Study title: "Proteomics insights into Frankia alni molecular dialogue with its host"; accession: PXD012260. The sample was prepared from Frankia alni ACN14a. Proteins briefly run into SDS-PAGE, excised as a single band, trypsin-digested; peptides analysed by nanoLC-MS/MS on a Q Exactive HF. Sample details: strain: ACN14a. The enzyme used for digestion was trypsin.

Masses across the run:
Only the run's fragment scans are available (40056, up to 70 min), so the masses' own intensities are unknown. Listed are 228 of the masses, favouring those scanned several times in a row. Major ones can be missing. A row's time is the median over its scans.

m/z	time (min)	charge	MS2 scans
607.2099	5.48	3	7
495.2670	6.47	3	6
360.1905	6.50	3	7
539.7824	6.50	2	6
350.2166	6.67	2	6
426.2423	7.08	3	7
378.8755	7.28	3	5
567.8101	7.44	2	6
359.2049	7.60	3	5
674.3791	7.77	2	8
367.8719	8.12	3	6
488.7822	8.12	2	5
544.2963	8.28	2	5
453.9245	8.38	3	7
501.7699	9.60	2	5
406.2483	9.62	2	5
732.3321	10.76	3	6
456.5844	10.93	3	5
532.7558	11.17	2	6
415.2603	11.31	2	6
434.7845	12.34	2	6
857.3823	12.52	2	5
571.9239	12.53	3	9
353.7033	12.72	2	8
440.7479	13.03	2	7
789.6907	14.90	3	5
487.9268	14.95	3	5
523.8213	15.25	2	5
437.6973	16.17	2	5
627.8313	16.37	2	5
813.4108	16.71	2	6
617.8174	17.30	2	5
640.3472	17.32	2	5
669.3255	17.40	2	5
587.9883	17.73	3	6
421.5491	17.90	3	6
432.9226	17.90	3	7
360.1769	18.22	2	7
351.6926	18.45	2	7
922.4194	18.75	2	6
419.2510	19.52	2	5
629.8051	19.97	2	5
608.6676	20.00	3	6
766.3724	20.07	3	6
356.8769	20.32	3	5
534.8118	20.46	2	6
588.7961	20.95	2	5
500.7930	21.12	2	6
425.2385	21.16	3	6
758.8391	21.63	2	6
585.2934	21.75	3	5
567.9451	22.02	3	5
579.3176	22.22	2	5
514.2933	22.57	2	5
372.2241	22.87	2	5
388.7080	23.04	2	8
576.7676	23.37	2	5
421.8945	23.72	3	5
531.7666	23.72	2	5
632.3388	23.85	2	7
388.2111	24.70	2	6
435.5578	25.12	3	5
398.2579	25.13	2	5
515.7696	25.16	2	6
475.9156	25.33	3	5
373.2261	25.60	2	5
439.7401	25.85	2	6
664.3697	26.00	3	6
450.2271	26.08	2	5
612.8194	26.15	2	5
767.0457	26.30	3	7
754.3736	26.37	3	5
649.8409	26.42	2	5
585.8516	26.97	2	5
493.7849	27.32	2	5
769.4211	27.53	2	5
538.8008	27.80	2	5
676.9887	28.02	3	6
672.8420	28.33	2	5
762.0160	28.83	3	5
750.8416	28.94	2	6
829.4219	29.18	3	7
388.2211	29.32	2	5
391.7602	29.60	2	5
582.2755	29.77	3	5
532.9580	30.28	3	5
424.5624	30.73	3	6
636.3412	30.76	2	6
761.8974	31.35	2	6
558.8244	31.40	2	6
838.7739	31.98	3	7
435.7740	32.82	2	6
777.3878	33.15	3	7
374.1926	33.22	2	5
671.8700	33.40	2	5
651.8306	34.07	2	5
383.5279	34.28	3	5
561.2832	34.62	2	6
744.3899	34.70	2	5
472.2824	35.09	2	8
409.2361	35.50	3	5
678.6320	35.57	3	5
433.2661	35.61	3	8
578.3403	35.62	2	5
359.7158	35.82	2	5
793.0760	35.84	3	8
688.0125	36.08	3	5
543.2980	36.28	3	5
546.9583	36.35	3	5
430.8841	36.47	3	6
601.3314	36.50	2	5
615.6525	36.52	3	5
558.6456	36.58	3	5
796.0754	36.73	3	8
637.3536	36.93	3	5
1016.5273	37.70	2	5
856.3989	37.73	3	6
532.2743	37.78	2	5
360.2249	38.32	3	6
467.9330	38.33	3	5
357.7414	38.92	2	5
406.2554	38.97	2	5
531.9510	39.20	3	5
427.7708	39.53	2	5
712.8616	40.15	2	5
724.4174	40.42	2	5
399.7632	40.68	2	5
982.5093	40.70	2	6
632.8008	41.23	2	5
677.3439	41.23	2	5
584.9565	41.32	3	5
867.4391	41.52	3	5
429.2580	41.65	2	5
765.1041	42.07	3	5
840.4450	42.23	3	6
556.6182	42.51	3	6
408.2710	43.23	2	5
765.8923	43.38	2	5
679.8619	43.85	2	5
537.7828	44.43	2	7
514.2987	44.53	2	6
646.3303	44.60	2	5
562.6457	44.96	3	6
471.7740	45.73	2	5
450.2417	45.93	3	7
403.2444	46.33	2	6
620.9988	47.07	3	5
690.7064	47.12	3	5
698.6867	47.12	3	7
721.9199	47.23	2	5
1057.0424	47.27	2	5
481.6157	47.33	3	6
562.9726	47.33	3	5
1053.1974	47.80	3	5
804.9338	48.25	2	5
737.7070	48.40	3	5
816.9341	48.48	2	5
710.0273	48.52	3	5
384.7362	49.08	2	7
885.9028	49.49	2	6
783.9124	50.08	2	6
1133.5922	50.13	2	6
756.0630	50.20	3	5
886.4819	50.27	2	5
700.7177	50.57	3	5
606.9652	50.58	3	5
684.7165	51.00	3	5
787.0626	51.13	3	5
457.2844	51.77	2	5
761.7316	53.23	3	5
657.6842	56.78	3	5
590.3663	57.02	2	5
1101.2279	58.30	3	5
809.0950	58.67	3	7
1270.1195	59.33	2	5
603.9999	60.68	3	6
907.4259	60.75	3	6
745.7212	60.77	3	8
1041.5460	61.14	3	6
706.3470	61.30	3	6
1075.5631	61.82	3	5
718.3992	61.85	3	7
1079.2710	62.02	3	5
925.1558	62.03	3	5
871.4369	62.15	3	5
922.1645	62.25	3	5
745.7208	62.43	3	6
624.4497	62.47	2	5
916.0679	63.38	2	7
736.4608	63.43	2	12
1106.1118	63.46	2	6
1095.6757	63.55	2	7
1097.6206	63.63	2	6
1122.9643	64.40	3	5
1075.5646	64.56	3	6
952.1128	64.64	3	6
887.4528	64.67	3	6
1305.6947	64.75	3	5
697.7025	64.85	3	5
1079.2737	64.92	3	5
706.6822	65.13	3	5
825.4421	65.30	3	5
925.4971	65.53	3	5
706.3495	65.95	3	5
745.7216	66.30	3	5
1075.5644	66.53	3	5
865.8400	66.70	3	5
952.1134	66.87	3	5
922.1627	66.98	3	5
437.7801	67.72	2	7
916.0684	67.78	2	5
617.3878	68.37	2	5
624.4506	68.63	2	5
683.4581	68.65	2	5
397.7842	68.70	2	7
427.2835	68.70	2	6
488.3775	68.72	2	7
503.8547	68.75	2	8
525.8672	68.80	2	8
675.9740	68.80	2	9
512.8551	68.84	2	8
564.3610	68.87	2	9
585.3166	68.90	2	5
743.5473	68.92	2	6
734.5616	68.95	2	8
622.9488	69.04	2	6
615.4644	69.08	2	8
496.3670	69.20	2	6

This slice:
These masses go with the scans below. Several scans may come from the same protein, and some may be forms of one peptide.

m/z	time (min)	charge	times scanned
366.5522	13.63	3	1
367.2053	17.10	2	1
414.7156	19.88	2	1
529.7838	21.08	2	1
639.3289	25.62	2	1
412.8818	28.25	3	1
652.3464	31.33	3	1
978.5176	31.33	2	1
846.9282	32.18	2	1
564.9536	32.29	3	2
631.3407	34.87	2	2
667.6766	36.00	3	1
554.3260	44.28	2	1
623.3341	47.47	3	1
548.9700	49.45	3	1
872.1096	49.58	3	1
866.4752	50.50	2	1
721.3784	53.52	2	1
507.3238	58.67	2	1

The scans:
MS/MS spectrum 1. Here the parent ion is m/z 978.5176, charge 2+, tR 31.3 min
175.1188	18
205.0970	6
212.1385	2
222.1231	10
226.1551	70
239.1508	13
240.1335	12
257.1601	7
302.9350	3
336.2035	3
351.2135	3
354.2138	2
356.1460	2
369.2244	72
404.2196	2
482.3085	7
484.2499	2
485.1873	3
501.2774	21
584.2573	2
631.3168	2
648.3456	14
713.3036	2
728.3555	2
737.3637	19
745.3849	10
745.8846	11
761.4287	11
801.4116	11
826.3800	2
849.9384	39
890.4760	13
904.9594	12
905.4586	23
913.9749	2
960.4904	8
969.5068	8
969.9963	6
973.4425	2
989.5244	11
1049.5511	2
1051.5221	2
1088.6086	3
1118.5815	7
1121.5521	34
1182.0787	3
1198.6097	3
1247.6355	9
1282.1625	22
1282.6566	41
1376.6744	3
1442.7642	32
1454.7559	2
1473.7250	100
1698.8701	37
Rank 1: KQPKPEEEVEIFPQTR picked at isotope +1 (0.99)
Protein: Phytanoyl-CoA dioxygenase family protein (FRAAL6244, Q0RCF8)
Interpreted peaks:
y1 175.12
internal PK 226.16
b2-H2O 239.15
b2-NH3 240.13
b2 257.16
b3-H2O 336.20
b3 354.21
internal PEE 356.15
y3 404.22
b4 482.31
y4-NH3 484.25
internal PEEE 485.19
y4 501.28
internal PEEEV 584.26
y5-NH3 631.32
y5 648.35
internal PEEEVE 713.30
y12-H2O++ 728.36
y12++ 737.36
y6 761.43
y13++ 801.41
y14++ 849.94
y7 890.48
y15-H2O++ 904.96
y15-NH3++ 905.46
y15++ 913.97
precursor-NH3++ 969.51
y9 1118.58
y10 1247.64
y11 1376.67
b12 1454.76
y12 1473.73
y14 1698.87

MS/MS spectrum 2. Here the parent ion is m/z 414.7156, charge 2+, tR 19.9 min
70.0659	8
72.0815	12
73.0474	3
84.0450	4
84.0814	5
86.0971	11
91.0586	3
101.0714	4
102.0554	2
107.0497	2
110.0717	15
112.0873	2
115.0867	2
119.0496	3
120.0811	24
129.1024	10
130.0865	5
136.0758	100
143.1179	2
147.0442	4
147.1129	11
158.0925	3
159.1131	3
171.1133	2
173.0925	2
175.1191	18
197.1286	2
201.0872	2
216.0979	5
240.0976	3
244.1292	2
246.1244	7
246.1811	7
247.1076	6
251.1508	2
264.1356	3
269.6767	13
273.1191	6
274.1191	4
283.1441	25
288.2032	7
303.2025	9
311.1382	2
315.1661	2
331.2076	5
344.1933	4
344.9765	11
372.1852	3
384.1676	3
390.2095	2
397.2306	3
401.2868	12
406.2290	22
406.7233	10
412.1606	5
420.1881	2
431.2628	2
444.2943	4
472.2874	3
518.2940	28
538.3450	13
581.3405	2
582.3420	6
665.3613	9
Rank 1: YFSQGVK (0.99)
Protein: Phytanoyl-CoA dioxygenase family protein (FRAAL6244, Q0RCF8)
Interpreted peaks:
imm. V 72.08
imm. Q-NH3 84.05
imm. K-NH3 84.08
imm. Q 101.07
imm. F 120.08
y1-H2O 129.10
y1-NH3 130.09
imm. Y 136.08
y1 147.11
internal SQ 216.10
y2 246.18
internal SQG 273.12
a2 283.14
y3 303.20
b2 311.14
internal SQGV 372.19
internal FSQG 420.19
y4 431.26
y5 518.29
y6 665.36

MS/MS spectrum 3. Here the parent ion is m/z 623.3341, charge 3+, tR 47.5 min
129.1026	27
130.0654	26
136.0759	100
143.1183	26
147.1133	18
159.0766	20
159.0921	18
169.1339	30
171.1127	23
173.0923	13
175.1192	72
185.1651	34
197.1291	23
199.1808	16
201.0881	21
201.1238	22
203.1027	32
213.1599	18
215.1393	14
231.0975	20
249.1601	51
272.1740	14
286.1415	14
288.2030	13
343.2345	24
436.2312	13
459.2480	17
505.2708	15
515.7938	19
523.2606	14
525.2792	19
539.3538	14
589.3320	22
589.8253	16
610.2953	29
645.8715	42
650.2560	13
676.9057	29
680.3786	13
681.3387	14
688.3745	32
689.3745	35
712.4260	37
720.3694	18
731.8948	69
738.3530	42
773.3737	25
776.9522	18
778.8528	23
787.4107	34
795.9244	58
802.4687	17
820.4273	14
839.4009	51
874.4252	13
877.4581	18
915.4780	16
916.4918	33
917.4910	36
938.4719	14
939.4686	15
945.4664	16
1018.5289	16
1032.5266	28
Rank 1: LYQGDLFVYAPRPATR picked at isotope +1 (0.90)
Protein: Phytanoyl-CoA dioxygenase family protein (FRAAL6244, Q0RCF8)
Interpreted peaks:
imm. Y 136.08
y1 175.12
a2 249.16
internal GDL 286.14
y9++ 515.79
y10++ 589.33
y11++ 645.87
y6-NH3 680.38
y13++ 731.89
b14-H2O++ 787.41
y14++ 795.92
y15++ 877.46

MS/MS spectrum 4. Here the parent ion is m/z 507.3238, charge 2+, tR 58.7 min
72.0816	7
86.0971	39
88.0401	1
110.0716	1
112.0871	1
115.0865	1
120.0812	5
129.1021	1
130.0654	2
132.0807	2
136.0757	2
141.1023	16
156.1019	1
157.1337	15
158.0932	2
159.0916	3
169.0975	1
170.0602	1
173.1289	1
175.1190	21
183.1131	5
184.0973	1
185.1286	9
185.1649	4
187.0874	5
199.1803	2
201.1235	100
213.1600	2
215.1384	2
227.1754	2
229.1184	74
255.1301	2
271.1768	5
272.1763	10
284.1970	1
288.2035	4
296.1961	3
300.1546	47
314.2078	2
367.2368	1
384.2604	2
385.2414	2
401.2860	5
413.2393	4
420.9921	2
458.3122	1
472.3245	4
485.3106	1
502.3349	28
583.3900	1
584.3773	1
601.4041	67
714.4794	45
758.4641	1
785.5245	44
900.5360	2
Rank 1: no peptide assigned

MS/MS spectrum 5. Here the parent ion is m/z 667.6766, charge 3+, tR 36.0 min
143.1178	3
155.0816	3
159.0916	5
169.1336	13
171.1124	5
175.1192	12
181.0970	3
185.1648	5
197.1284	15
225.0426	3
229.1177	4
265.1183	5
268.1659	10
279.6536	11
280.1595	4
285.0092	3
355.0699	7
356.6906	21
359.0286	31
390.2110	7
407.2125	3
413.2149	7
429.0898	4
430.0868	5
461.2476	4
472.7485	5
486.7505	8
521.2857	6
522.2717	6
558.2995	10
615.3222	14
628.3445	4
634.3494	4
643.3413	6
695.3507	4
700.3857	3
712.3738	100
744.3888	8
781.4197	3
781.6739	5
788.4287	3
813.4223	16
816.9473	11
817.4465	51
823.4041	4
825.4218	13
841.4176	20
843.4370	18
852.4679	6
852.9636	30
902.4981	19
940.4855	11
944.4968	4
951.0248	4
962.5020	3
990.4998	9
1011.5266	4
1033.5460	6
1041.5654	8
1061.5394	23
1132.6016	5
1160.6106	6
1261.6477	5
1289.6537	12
Rank 1: GRAETLGGTFAVEPGPAGGTR (0.99)
Protein: Two-component sensor (FRAAL4748, Q0RGJ8)
Interpreted peaks:
internal LG-CO 143.12
internal PG 155.08
internal LG 171.11
y1 175.12
internal VE 229.12
y6++ 279.65
y8++ 356.69
y4 390.21
b9-H2O++ 413.21
y5 461.25
b10-H2O++ 486.75
b11-H2O++ 522.27
y6 558.30
y7 615.32
b6 628.34
y8-NH3 695.35
y8 712.37
y9-H2O 823.40
b9-H2O 825.42
y9 841.42
b9 843.44
y10 940.49
a10 962.50
b10 990.50
y11 1011.53
a11 1033.55
b11 1061.54
b12 1160.61
a13 1261.65
b13 1289.65

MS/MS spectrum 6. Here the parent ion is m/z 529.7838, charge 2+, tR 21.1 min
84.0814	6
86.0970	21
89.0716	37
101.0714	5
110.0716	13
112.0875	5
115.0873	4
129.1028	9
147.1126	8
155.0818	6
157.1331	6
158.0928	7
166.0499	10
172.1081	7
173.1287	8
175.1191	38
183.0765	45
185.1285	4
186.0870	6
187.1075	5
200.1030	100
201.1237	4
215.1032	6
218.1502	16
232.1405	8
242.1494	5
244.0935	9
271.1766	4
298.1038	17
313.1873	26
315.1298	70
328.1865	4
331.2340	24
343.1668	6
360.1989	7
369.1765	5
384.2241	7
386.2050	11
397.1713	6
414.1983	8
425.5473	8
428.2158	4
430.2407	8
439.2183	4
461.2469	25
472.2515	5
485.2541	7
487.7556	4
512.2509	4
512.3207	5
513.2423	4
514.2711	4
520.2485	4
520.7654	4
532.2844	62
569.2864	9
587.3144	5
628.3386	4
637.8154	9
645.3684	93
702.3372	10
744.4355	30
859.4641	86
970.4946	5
Rank 1: AQDVLATQGR (0.99)
Protein: Two-component sensor (FRAAL4748, Q0RGJ8)
Interpreted peaks:
imm. L/I 86.10
imm. Q 101.07
imm. R-NH3 112.09
internal LA-CO 157.13
y1-NH3 158.09
a2 172.11
y1 175.12
b2-NH3 183.08
internal LA 185.13
internal QG 186.09
internal DV-CO 187.11
b2 200.10
internal DV 215.10
y2 232.14
internal QD 244.09
b3-NH3 298.10
b3 315.13
internal DVL 328.19
y3 360.20
a4 386.21
b4-NH3 397.17
b4 414.20
y4 461.25
y9-H2O++ 485.25
y5-H2O 514.27
y5 532.28
y6-NH3 628.34
y6 645.37
y7 744.44
y8 859.46
y9-NH3 970.49

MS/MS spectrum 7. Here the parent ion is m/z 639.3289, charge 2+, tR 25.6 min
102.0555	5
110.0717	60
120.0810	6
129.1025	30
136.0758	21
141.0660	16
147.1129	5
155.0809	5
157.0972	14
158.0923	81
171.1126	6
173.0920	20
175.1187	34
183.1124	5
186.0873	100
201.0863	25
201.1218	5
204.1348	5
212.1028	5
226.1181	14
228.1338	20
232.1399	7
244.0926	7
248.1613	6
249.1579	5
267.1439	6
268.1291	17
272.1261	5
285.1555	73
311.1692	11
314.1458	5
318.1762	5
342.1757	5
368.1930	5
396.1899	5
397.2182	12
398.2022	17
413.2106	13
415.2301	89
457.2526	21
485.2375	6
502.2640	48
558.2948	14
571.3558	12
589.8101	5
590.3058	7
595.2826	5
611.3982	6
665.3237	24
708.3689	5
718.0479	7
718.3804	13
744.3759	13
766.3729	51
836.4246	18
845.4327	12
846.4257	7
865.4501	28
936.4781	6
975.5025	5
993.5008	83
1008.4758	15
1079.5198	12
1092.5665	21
Rank 1: NAVGAVTYSPNGK (0.99)
Protein: Novel STAND NTPase 1 domain-containing protein (FRAAL1339, Q0RR24)
Interpreted peaks:
y1-H2O 129.10
imm. Y 136.08
y1 147.11
internal VG 157.10
a2 158.09
internal AV 171.11
internal VT-H2O 183.11
b2 186.09
internal VT 201.12
y2 204.13
internal PN 212.10
internal AVG 228.13
b3-H2O 267.14
b3-NH3 268.13
b3 285.16
y3 318.18
b4 342.18
b5-NH3 396.19
y4-H2O 397.22
y4-NH3 398.20
b5 413.21
y4 415.23
y5-NH3 485.24
y5 502.26
y6 665.32
y7 766.37
y8 865.45
y9 936.48
y10 993.50
y11 1092.57

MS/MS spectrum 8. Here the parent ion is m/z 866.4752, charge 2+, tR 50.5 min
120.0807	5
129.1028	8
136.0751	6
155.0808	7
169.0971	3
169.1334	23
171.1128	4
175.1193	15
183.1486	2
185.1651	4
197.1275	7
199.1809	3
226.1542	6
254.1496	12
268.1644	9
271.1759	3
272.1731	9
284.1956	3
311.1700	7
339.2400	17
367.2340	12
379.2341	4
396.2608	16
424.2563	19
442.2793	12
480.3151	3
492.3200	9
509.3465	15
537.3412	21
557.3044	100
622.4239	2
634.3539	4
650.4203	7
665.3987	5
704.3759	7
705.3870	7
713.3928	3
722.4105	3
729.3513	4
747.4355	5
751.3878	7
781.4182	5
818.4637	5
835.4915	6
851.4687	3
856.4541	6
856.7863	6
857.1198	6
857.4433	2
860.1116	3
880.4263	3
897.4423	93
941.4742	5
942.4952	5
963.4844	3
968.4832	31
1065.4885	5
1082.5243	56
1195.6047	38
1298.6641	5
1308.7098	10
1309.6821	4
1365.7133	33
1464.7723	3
Rank 1: IGPVGLLNAPAGDPTSPR (0.99)
Protein: Novel STAND NTPase 1 domain-containing protein (FRAAL1339, Q0RR24)
Interpreted peaks:
internal GP 155.08
internal AP 169.10
internal PV-CO 169.13
b2 171.11
y1 175.12
internal PV 197.13
internal GPV 254.15
b3 268.16
y2 272.17
internal GLL 284.20
internal GPVG 311.17
a4 339.24
b4 367.23
a5 396.26
b5 424.26
internal PVGLL 480.32
a6 509.35
b6 537.34
y5 557.30
b7 650.42
y7 729.35
b8-NH3 747.44
y16++ 781.42
b9 835.49
y9-NH3 880.43
y9 897.44
y10 968.48
y11-NH3 1065.49
y11 1082.52
y12 1195.60
y14 1365.71
y15 1464.77

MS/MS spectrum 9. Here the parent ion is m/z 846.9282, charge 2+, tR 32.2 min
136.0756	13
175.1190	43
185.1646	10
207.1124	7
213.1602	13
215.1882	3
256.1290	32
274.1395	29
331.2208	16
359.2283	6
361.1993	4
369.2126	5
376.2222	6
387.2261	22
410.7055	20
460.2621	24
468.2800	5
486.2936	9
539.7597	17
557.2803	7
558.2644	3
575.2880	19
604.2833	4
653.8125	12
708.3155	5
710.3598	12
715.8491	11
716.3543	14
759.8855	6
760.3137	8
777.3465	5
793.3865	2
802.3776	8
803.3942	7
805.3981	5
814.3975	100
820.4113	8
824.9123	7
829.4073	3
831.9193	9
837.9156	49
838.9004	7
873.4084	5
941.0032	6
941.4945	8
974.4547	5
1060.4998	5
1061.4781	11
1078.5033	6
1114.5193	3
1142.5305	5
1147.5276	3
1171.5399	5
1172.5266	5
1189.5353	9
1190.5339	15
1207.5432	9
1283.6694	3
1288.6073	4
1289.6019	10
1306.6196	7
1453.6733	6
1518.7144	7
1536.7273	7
Rank 1: SSVLVESTLSDDERR (0.90)
Protein: Phytanoyl-CoA dioxygenase family protein (FRAAL6244, Q0RCF8)
Interpreted peaks:
y1 175.12
internal VL-CO 185.16
internal VL 213.16
b3-H2O 256.13
b3 274.14
y2 331.22
a4 359.23
b4-H2O 369.21
b4 387.23
y3 460.26
b5-H2O 468.28
b5 486.29
y9++ 539.76
y4-H2O 557.28
y4-NH3 558.26
y4 575.29
y10++ 604.28
y11++ 653.81
y12++ 710.36
y13++ 759.89
y6-NH3 760.31
y6 777.35
y14++ 803.39
precursor-H2O++ 837.92
y7-NH3 873.41
y8-NH3 974.45
y9-H2O 1060.50
y9-NH3 1061.48
y9 1078.50
y10-H2O 1189.54
y10-NH3 1190.53
y10 1207.54
y11-H2O 1288.61
y11-NH3 1289.60
y11 1306.62
b14 1518.71

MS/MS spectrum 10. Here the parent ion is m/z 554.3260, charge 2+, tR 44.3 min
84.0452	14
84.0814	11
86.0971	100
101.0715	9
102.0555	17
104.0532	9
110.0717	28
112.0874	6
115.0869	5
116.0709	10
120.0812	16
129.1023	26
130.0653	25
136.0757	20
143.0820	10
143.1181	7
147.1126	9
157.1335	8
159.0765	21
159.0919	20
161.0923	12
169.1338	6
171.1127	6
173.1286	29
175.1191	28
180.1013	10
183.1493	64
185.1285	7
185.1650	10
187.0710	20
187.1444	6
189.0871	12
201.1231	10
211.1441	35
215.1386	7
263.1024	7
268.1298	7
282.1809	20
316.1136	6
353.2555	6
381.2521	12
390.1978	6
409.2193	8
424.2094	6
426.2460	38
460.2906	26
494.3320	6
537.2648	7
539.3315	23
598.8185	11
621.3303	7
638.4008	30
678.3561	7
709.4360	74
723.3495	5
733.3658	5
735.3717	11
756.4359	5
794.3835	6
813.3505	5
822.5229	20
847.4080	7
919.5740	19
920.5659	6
Rank 1: STPLAVLPGPR (0.90)
Protein: Novel STAND NTPase 1 domain-containing protein (FRAAL1339, Q0RR24)
Interpreted peaks:
imm. L/I 86.10
imm. R-NH3 112.09
a2 161.09
y1 175.12
b2 189.09
b3-H2O 268.13
internal PLA 282.18
internal PLAV 381.25
y4-NH3 409.22
y4 426.25
y9++ 460.29
internal PLAVL 494.33
y5 539.33
y6 638.40
y7 709.44
y8 822.52
y9 919.57

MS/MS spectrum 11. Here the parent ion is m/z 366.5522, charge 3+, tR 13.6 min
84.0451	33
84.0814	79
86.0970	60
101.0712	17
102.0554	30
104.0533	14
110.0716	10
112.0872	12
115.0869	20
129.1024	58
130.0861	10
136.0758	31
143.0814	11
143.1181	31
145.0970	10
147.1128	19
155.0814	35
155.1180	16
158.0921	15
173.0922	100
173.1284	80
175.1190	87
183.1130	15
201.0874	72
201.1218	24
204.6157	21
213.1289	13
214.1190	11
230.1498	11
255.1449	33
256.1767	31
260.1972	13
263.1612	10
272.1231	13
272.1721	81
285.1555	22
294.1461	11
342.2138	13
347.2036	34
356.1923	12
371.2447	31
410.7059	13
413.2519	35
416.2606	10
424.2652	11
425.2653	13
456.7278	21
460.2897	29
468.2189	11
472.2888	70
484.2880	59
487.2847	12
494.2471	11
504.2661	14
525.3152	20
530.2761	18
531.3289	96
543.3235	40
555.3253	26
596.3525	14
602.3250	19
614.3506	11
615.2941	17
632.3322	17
Rank 1: unassigned

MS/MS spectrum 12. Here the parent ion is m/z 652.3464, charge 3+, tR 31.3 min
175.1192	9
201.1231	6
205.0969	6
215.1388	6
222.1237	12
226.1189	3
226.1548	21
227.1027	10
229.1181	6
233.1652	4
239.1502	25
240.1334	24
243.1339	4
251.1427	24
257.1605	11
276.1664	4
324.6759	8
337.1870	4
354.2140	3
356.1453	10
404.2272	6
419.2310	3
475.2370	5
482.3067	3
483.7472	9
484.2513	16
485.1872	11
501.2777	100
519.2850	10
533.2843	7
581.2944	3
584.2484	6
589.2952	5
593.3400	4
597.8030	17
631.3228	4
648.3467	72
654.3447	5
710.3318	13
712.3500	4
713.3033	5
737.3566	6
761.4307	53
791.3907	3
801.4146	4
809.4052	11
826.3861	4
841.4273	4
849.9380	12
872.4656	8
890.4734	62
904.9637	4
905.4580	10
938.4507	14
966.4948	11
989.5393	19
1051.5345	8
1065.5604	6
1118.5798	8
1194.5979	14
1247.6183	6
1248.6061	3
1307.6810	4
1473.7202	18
Rank 1: KQPKPEEEVEIFPQTR (0.99)
Protein: Phytanoyl-CoA dioxygenase family protein (FRAAL6244, Q0RCF8)
Interpreted peaks:
y1 175.12
internal EV-CO 201.12
internal EI-CO 215.14
internal QP 226.12
internal PK 226.15
internal PE 227.10
internal EV 229.12
b2-H2O 239.15
b2-NH3 240.13
internal EI 243.13
y4++ 251.14
b2 257.16
y2 276.17
y5++ 324.68
b3-NH3 337.19
b3 354.21
internal PEE 356.15
y3 404.23
b7++ 419.23
b8-NH3++ 475.24
b4 482.31
b8++ 483.75
y4-NH3 484.25
internal PEEE 485.19
y4 501.28
b9++ 533.28
internal PKPEE 581.29
b10-NH3++ 589.30
b10++ 597.80
y5-NH3 631.32
y5 648.35
b11++ 654.34
internal PKPEEE 710.33
internal PEEEVE 713.30
y12++ 737.36
y6 761.43
y13++ 801.41
y14-NH3++ 841.43
y14++ 849.94
y7-H2O 872.47
y7 890.47
y15-H2O++ 904.96
y15-NH3++ 905.46
b8 966.49
y8 989.54
b9 1065.56
y9 1118.58
b10 1194.60
y10 1247.62
b11 1307.68
y12 1473.72

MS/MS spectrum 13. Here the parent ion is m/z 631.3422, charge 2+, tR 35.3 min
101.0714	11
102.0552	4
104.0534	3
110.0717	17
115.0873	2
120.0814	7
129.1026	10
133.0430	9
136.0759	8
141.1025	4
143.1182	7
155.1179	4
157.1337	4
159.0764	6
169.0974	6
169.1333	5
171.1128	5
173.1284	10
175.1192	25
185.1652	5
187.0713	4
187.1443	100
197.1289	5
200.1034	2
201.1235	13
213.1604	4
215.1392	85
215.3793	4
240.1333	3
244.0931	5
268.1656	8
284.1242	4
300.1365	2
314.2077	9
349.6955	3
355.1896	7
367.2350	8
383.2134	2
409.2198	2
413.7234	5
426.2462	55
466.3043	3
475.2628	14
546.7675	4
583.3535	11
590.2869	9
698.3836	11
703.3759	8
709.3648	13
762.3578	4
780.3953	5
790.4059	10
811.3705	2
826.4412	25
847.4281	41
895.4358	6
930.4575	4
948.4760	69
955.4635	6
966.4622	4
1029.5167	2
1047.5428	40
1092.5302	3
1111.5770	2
Rank 1: TLVTGSLDNSVR (0.99)
Protein: Novel STAND NTPase 1 domain-containing protein (FRAAL1339, Q0RR24)
Interpreted peaks:
internal TG 159.08
internal VT-CO 173.13
y1 175.12
internal LV-CO 185.17
a2 187.14
b2-H2O 197.13
internal VT 201.12
internal LV 213.16
b2 215.14
b3 314.21
y4 475.26
y5 590.29
y6 703.38
y7 790.41
y8 847.43
y9-H2O 930.46
y9 948.48
y10 1047.54

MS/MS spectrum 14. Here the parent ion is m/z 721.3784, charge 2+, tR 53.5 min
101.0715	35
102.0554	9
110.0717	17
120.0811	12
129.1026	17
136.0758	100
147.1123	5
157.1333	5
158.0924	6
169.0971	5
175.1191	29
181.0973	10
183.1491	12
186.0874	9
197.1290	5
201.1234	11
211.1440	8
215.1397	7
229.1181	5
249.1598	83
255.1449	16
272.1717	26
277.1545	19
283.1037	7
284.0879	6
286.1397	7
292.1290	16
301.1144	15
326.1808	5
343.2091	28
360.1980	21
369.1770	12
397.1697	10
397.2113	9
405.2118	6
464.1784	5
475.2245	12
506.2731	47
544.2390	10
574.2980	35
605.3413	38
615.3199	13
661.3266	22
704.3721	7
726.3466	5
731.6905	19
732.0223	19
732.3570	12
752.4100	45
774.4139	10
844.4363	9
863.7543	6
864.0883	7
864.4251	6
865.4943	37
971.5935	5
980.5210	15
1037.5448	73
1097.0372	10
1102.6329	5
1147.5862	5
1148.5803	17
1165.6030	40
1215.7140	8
Rank 1: LYQGDLFVYAPR (0.99)
Protein: Phytanoyl-CoA dioxygenase family protein (FRAAL6244, Q0RCF8)
Interpreted peaks:
imm. Q 101.07
imm. F 120.08
imm. Y 136.08
y1-NH3 158.09
internal AP 169.10
y1 175.12
internal QG 186.09
internal DL-CO 201.12
internal DL 229.12
a2 249.16
y2-NH3 255.14
y2 272.17
b2 277.15
internal GDL 286.14
internal YQ 292.13
internal QGD 301.11
y3-NH3 326.18
y3 343.21
b3 405.21
internal YQGD 464.18
y4 506.27
y10-H2O++ 574.30
y5 605.34
y6 752.41
y7 865.49
y8 980.52
y9 1037.54
y10-H2O 1147.59
y10-NH3 1148.58
y10 1165.60

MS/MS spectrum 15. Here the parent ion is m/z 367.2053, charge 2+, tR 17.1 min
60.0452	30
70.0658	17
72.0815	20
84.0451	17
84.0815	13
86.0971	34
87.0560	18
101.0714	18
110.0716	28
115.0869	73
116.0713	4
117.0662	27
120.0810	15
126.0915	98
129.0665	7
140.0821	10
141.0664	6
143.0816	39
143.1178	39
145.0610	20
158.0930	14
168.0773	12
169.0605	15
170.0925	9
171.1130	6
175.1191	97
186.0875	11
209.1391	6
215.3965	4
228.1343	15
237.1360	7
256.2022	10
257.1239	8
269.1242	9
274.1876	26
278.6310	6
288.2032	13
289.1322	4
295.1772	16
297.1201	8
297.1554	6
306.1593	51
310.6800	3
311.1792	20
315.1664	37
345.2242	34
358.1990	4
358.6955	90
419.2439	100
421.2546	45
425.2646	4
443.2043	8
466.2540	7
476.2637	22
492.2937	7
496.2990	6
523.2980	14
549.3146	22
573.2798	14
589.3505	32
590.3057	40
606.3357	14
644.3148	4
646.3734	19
Rank 1: GSGLLMR (0.90)
Protein: CRISPR-associated endonuclease Cas1 (cas1, Q0RTG5)
Interpreted peaks:
imm. S 60.05
imm. L/I 86.10
a2 117.07
b2 145.06
y1-NH3 158.09
y1 175.12
y2-NH3 289.13
y5++ 295.18
b4-H2O 297.16
y2 306.16
b4 315.17
precursor-H2O++ 358.20
precursor-NH3++ 358.70
y3 419.24
y5 589.35

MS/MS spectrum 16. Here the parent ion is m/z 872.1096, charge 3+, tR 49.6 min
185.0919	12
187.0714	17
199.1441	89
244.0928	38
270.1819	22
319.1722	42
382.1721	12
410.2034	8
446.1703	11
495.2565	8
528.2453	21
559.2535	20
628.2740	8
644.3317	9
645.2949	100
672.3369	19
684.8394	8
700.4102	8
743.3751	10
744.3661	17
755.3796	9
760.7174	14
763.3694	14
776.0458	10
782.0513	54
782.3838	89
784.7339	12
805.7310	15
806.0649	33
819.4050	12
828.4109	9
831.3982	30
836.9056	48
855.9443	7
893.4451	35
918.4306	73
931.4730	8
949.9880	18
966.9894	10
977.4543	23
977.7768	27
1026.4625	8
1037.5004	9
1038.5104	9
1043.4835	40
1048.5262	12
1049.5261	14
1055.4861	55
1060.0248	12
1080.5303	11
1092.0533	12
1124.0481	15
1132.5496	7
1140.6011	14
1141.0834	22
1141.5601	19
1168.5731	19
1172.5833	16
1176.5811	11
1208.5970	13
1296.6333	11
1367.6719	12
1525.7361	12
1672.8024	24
Rank 1: VVAPSGGM(ox)LIFSAAQLHSSVPNDSGR picked at isotope +1 (0.99)
Protein: Phytanoyl-CoA dioxygenase family protein (FRAAL6244, Q0RCF8)
Interpreted peaks:
internal PS 185.09
b2 199.14
b3 270.18
y3 319.17
internal PSGGM(ox) 446.17
y10++ 528.25
internal PSGGM(ox)L 559.25
y6-NH3 628.27
y6 645.29
y7 744.37
y15++ 763.37
y23+++ 782.05
y23+++ iso1 782.38
y24+++ 805.73
y24+++ iso1 806.06
y8 831.40
y16++ 836.91
y17++ 893.45
y9 918.43
y18++ 949.99
y21-CH4SO++ 1048.53
y10 1055.49
y21++ 1080.53
y22-CH4SO++ 1092.05
y22++ 1124.05
y11 1168.57
y23++ 1172.58
y12 1296.63
y13 1367.67
y15 1525.74
y16 1672.80

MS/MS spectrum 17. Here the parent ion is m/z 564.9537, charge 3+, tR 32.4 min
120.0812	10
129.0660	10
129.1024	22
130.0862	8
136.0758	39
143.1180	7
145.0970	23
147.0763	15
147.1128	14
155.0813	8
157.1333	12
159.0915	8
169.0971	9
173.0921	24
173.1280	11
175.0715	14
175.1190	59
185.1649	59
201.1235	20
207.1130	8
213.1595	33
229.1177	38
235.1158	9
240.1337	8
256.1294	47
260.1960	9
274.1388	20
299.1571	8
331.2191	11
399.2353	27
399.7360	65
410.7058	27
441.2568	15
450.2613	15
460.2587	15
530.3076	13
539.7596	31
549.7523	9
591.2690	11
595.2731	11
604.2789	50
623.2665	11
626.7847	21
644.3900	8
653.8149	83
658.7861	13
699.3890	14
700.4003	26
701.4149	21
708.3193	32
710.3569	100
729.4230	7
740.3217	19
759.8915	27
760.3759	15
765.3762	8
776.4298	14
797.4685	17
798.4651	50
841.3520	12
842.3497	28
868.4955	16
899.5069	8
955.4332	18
The same neutral mass as scan 9, at another charge and at about the same time. Shared peaks include scan 9's y1, y2, y3, y9++, y10++, y11++, y12++ and y13++.
Rank 1: SSVLVESTLSDDERR (0.99)
Protein: Phytanoyl-CoA dioxygenase family protein (FRAAL6244, Q0RCF8)
Interpreted peaks:
a2 147.08
b2 175.07
y1 175.12
b3-H2O 256.13
b3 274.14
y2 331.22
y3 460.26
y9++ 539.76
y10-H2O++ 595.27
y10++ 604.28
y11++ 653.81
y12++ 710.36
y13++ 759.89

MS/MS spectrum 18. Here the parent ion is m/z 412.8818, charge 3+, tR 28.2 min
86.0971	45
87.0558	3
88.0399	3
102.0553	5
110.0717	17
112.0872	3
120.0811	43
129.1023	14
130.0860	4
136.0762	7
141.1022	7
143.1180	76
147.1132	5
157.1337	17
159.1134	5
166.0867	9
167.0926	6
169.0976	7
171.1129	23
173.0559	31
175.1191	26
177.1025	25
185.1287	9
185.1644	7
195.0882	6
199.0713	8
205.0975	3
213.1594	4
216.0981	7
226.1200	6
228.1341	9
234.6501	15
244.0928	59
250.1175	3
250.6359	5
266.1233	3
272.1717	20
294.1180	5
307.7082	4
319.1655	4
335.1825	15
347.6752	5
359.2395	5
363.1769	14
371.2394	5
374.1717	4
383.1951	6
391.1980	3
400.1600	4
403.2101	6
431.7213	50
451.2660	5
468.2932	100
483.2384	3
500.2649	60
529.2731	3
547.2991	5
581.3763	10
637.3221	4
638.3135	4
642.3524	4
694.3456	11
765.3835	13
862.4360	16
Rank 1: AVGFPAGHPPMR (0.99)
Protein: Two-component sensor (FRAAL4748, Q0RGJ8)
Interpreted peaks:
imm. H 110.07
imm. R-NH3 112.09
imm. F 120.08
internal PA-CO 141.10
a2 143.12
internal GH-CO 167.09
internal PA 169.10
b2 171.11
y1 175.12
internal GF-CO 177.10
internal GH 195.09
internal GF 205.10
internal PAG 226.12
b3 228.13
y4++ 250.64
internal AGH 266.12
y5++ 319.17
y6++ 347.68
internal PAGH 363.18
y7++ 383.20
y3 403.21
y8++ 431.72
y4-NH3 483.24
y4 500.26
y5 637.32
y6 694.35
y7 765.38
y8 862.44

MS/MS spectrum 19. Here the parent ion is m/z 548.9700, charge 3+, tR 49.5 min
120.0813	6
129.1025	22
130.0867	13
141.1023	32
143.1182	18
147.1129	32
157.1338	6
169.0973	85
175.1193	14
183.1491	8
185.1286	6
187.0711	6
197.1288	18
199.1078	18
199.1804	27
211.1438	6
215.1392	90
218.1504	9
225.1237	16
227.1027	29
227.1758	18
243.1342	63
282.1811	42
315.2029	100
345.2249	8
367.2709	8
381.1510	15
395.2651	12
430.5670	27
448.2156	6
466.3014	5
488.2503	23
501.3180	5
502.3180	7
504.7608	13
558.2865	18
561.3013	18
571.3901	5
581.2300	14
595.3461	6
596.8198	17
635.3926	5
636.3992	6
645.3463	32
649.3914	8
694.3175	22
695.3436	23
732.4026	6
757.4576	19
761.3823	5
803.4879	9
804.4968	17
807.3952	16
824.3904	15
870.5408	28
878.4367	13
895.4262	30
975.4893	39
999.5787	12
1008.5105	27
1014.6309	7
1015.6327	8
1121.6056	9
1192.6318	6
Rank 1: ELLPAILAEHGADPAK (0.99)
Protein: Phytanoyl-CoA dioxygenase family protein (FRAAL6244, Q0RCF8)
Interpreted peaks:
y1-H2O 129.10
y1-NH3 130.09
internal PA-CO 141.10
y1 147.11
internal AI-CO 157.13
internal PA 169.10
internal LP-CO 183.15
internal AI 185.13
internal AD 187.07
internal LL-CO 199.18
internal LP 211.14
a2 215.14
y2 218.15
b2-H2O 225.12
internal LL 227.18
b2 243.13
internal LPA 282.18
y3 315.20
internal HGAD 381.15
internal LLPA 395.27
y13+++ 430.57
y9++ 448.22
internal PAILA 466.30
y10++ 504.76
y6 558.29
y11++ 561.30
internal PAILAE 595.35
y12++ 596.82
y13++ 645.35
y7 695.34
y8 824.39
y9 895.43
y10 1008.51
y11 1121.61
y12 1192.63

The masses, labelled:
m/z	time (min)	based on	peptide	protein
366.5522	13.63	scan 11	not assigned	-
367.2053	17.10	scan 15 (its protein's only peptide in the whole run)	GSGLLMR	cas1 (rests on one peptide)
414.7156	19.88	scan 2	YFSQGVK	Phytanoyl-CoA dioxygenase family protein (Q0RCF8)
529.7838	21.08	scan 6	AQDVLATQGR	Two-component sensor (Q0RGJ8)
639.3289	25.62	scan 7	NAVGAVTYSPNGK	Novel STAND NTPase 1 domain-containing protein (Q0RR24)
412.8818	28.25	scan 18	AVGFPAGHPPMR	Two-component sensor (Q0RGJ8)
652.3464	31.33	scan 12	KQPKPEEEVEIFPQTR	Phytanoyl-CoA dioxygenase family protein (Q0RCF8)
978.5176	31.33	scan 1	KQPKPEEEVEIFPQTR picked at isotope +1	Phytanoyl-CoA dioxygenase family protein (Q0RCF8)
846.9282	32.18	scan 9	SSVLVESTLSDDERR	Phytanoyl-CoA dioxygenase family protein (Q0RCF8)
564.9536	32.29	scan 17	SSVLVESTLSDDERR	Phytanoyl-CoA dioxygenase family protein (Q0RCF8)
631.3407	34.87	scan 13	TLVTGSLDNSVR	Novel STAND NTPase 1 domain-containing protein (Q0RR24)
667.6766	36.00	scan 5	GRAETLGGTFAVEPGPAGGTR	Two-component sensor (Q0RGJ8)
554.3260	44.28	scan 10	STPLAVLPGPR	Novel STAND NTPase 1 domain-containing protein (Q0RR24)
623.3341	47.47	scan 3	LYQGDLFVYAPRPATR picked at isotope +1	Phytanoyl-CoA dioxygenase family protein (Q0RCF8)
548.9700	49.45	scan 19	ELLPAILAEHGADPAK	Phytanoyl-CoA dioxygenase family protein (Q0RCF8)
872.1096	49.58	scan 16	VVAPSGGM(ox)LIFSAAQLHSSVPNDSGR picked at isotope +1	Phytanoyl-CoA dioxygenase family protein (Q0RCF8)
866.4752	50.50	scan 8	IGPVGLLNAPAGDPTSPR	Novel STAND NTPase 1 domain-containing protein (Q0RR24)
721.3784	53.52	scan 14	LYQGDLFVYAPR	Phytanoyl-CoA dioxygenase family protein (Q0RCF8)
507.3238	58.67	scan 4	not assigned	-

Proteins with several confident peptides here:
- Scans 1, 2, 3, 9, 12, 14, 16, 17 and 19: 7 peptides of Phytanoyl-CoA dioxygenase family protein (FRAAL6244, Q0RCF8). These scans cover residues 2-16, 19-34, 84-99, 160-166 and 195-236 of its 308 residues.
- Scans 5, 6 and 18: 3 peptides of Two-component sensor (FRAAL4748, Q0RGJ8). These scans cover residues 52-61, 156-167 and 561-581 of its 589 residues.
- Scans 7, 8, 10 and 13: 4 peptides of Novel STAND NTPase 1 domain-containing protein (FRAAL1339, Q0RR24). These scans cover residues 667-679, 701-711, 847-864 and 1251-1262 of its 1350 residues.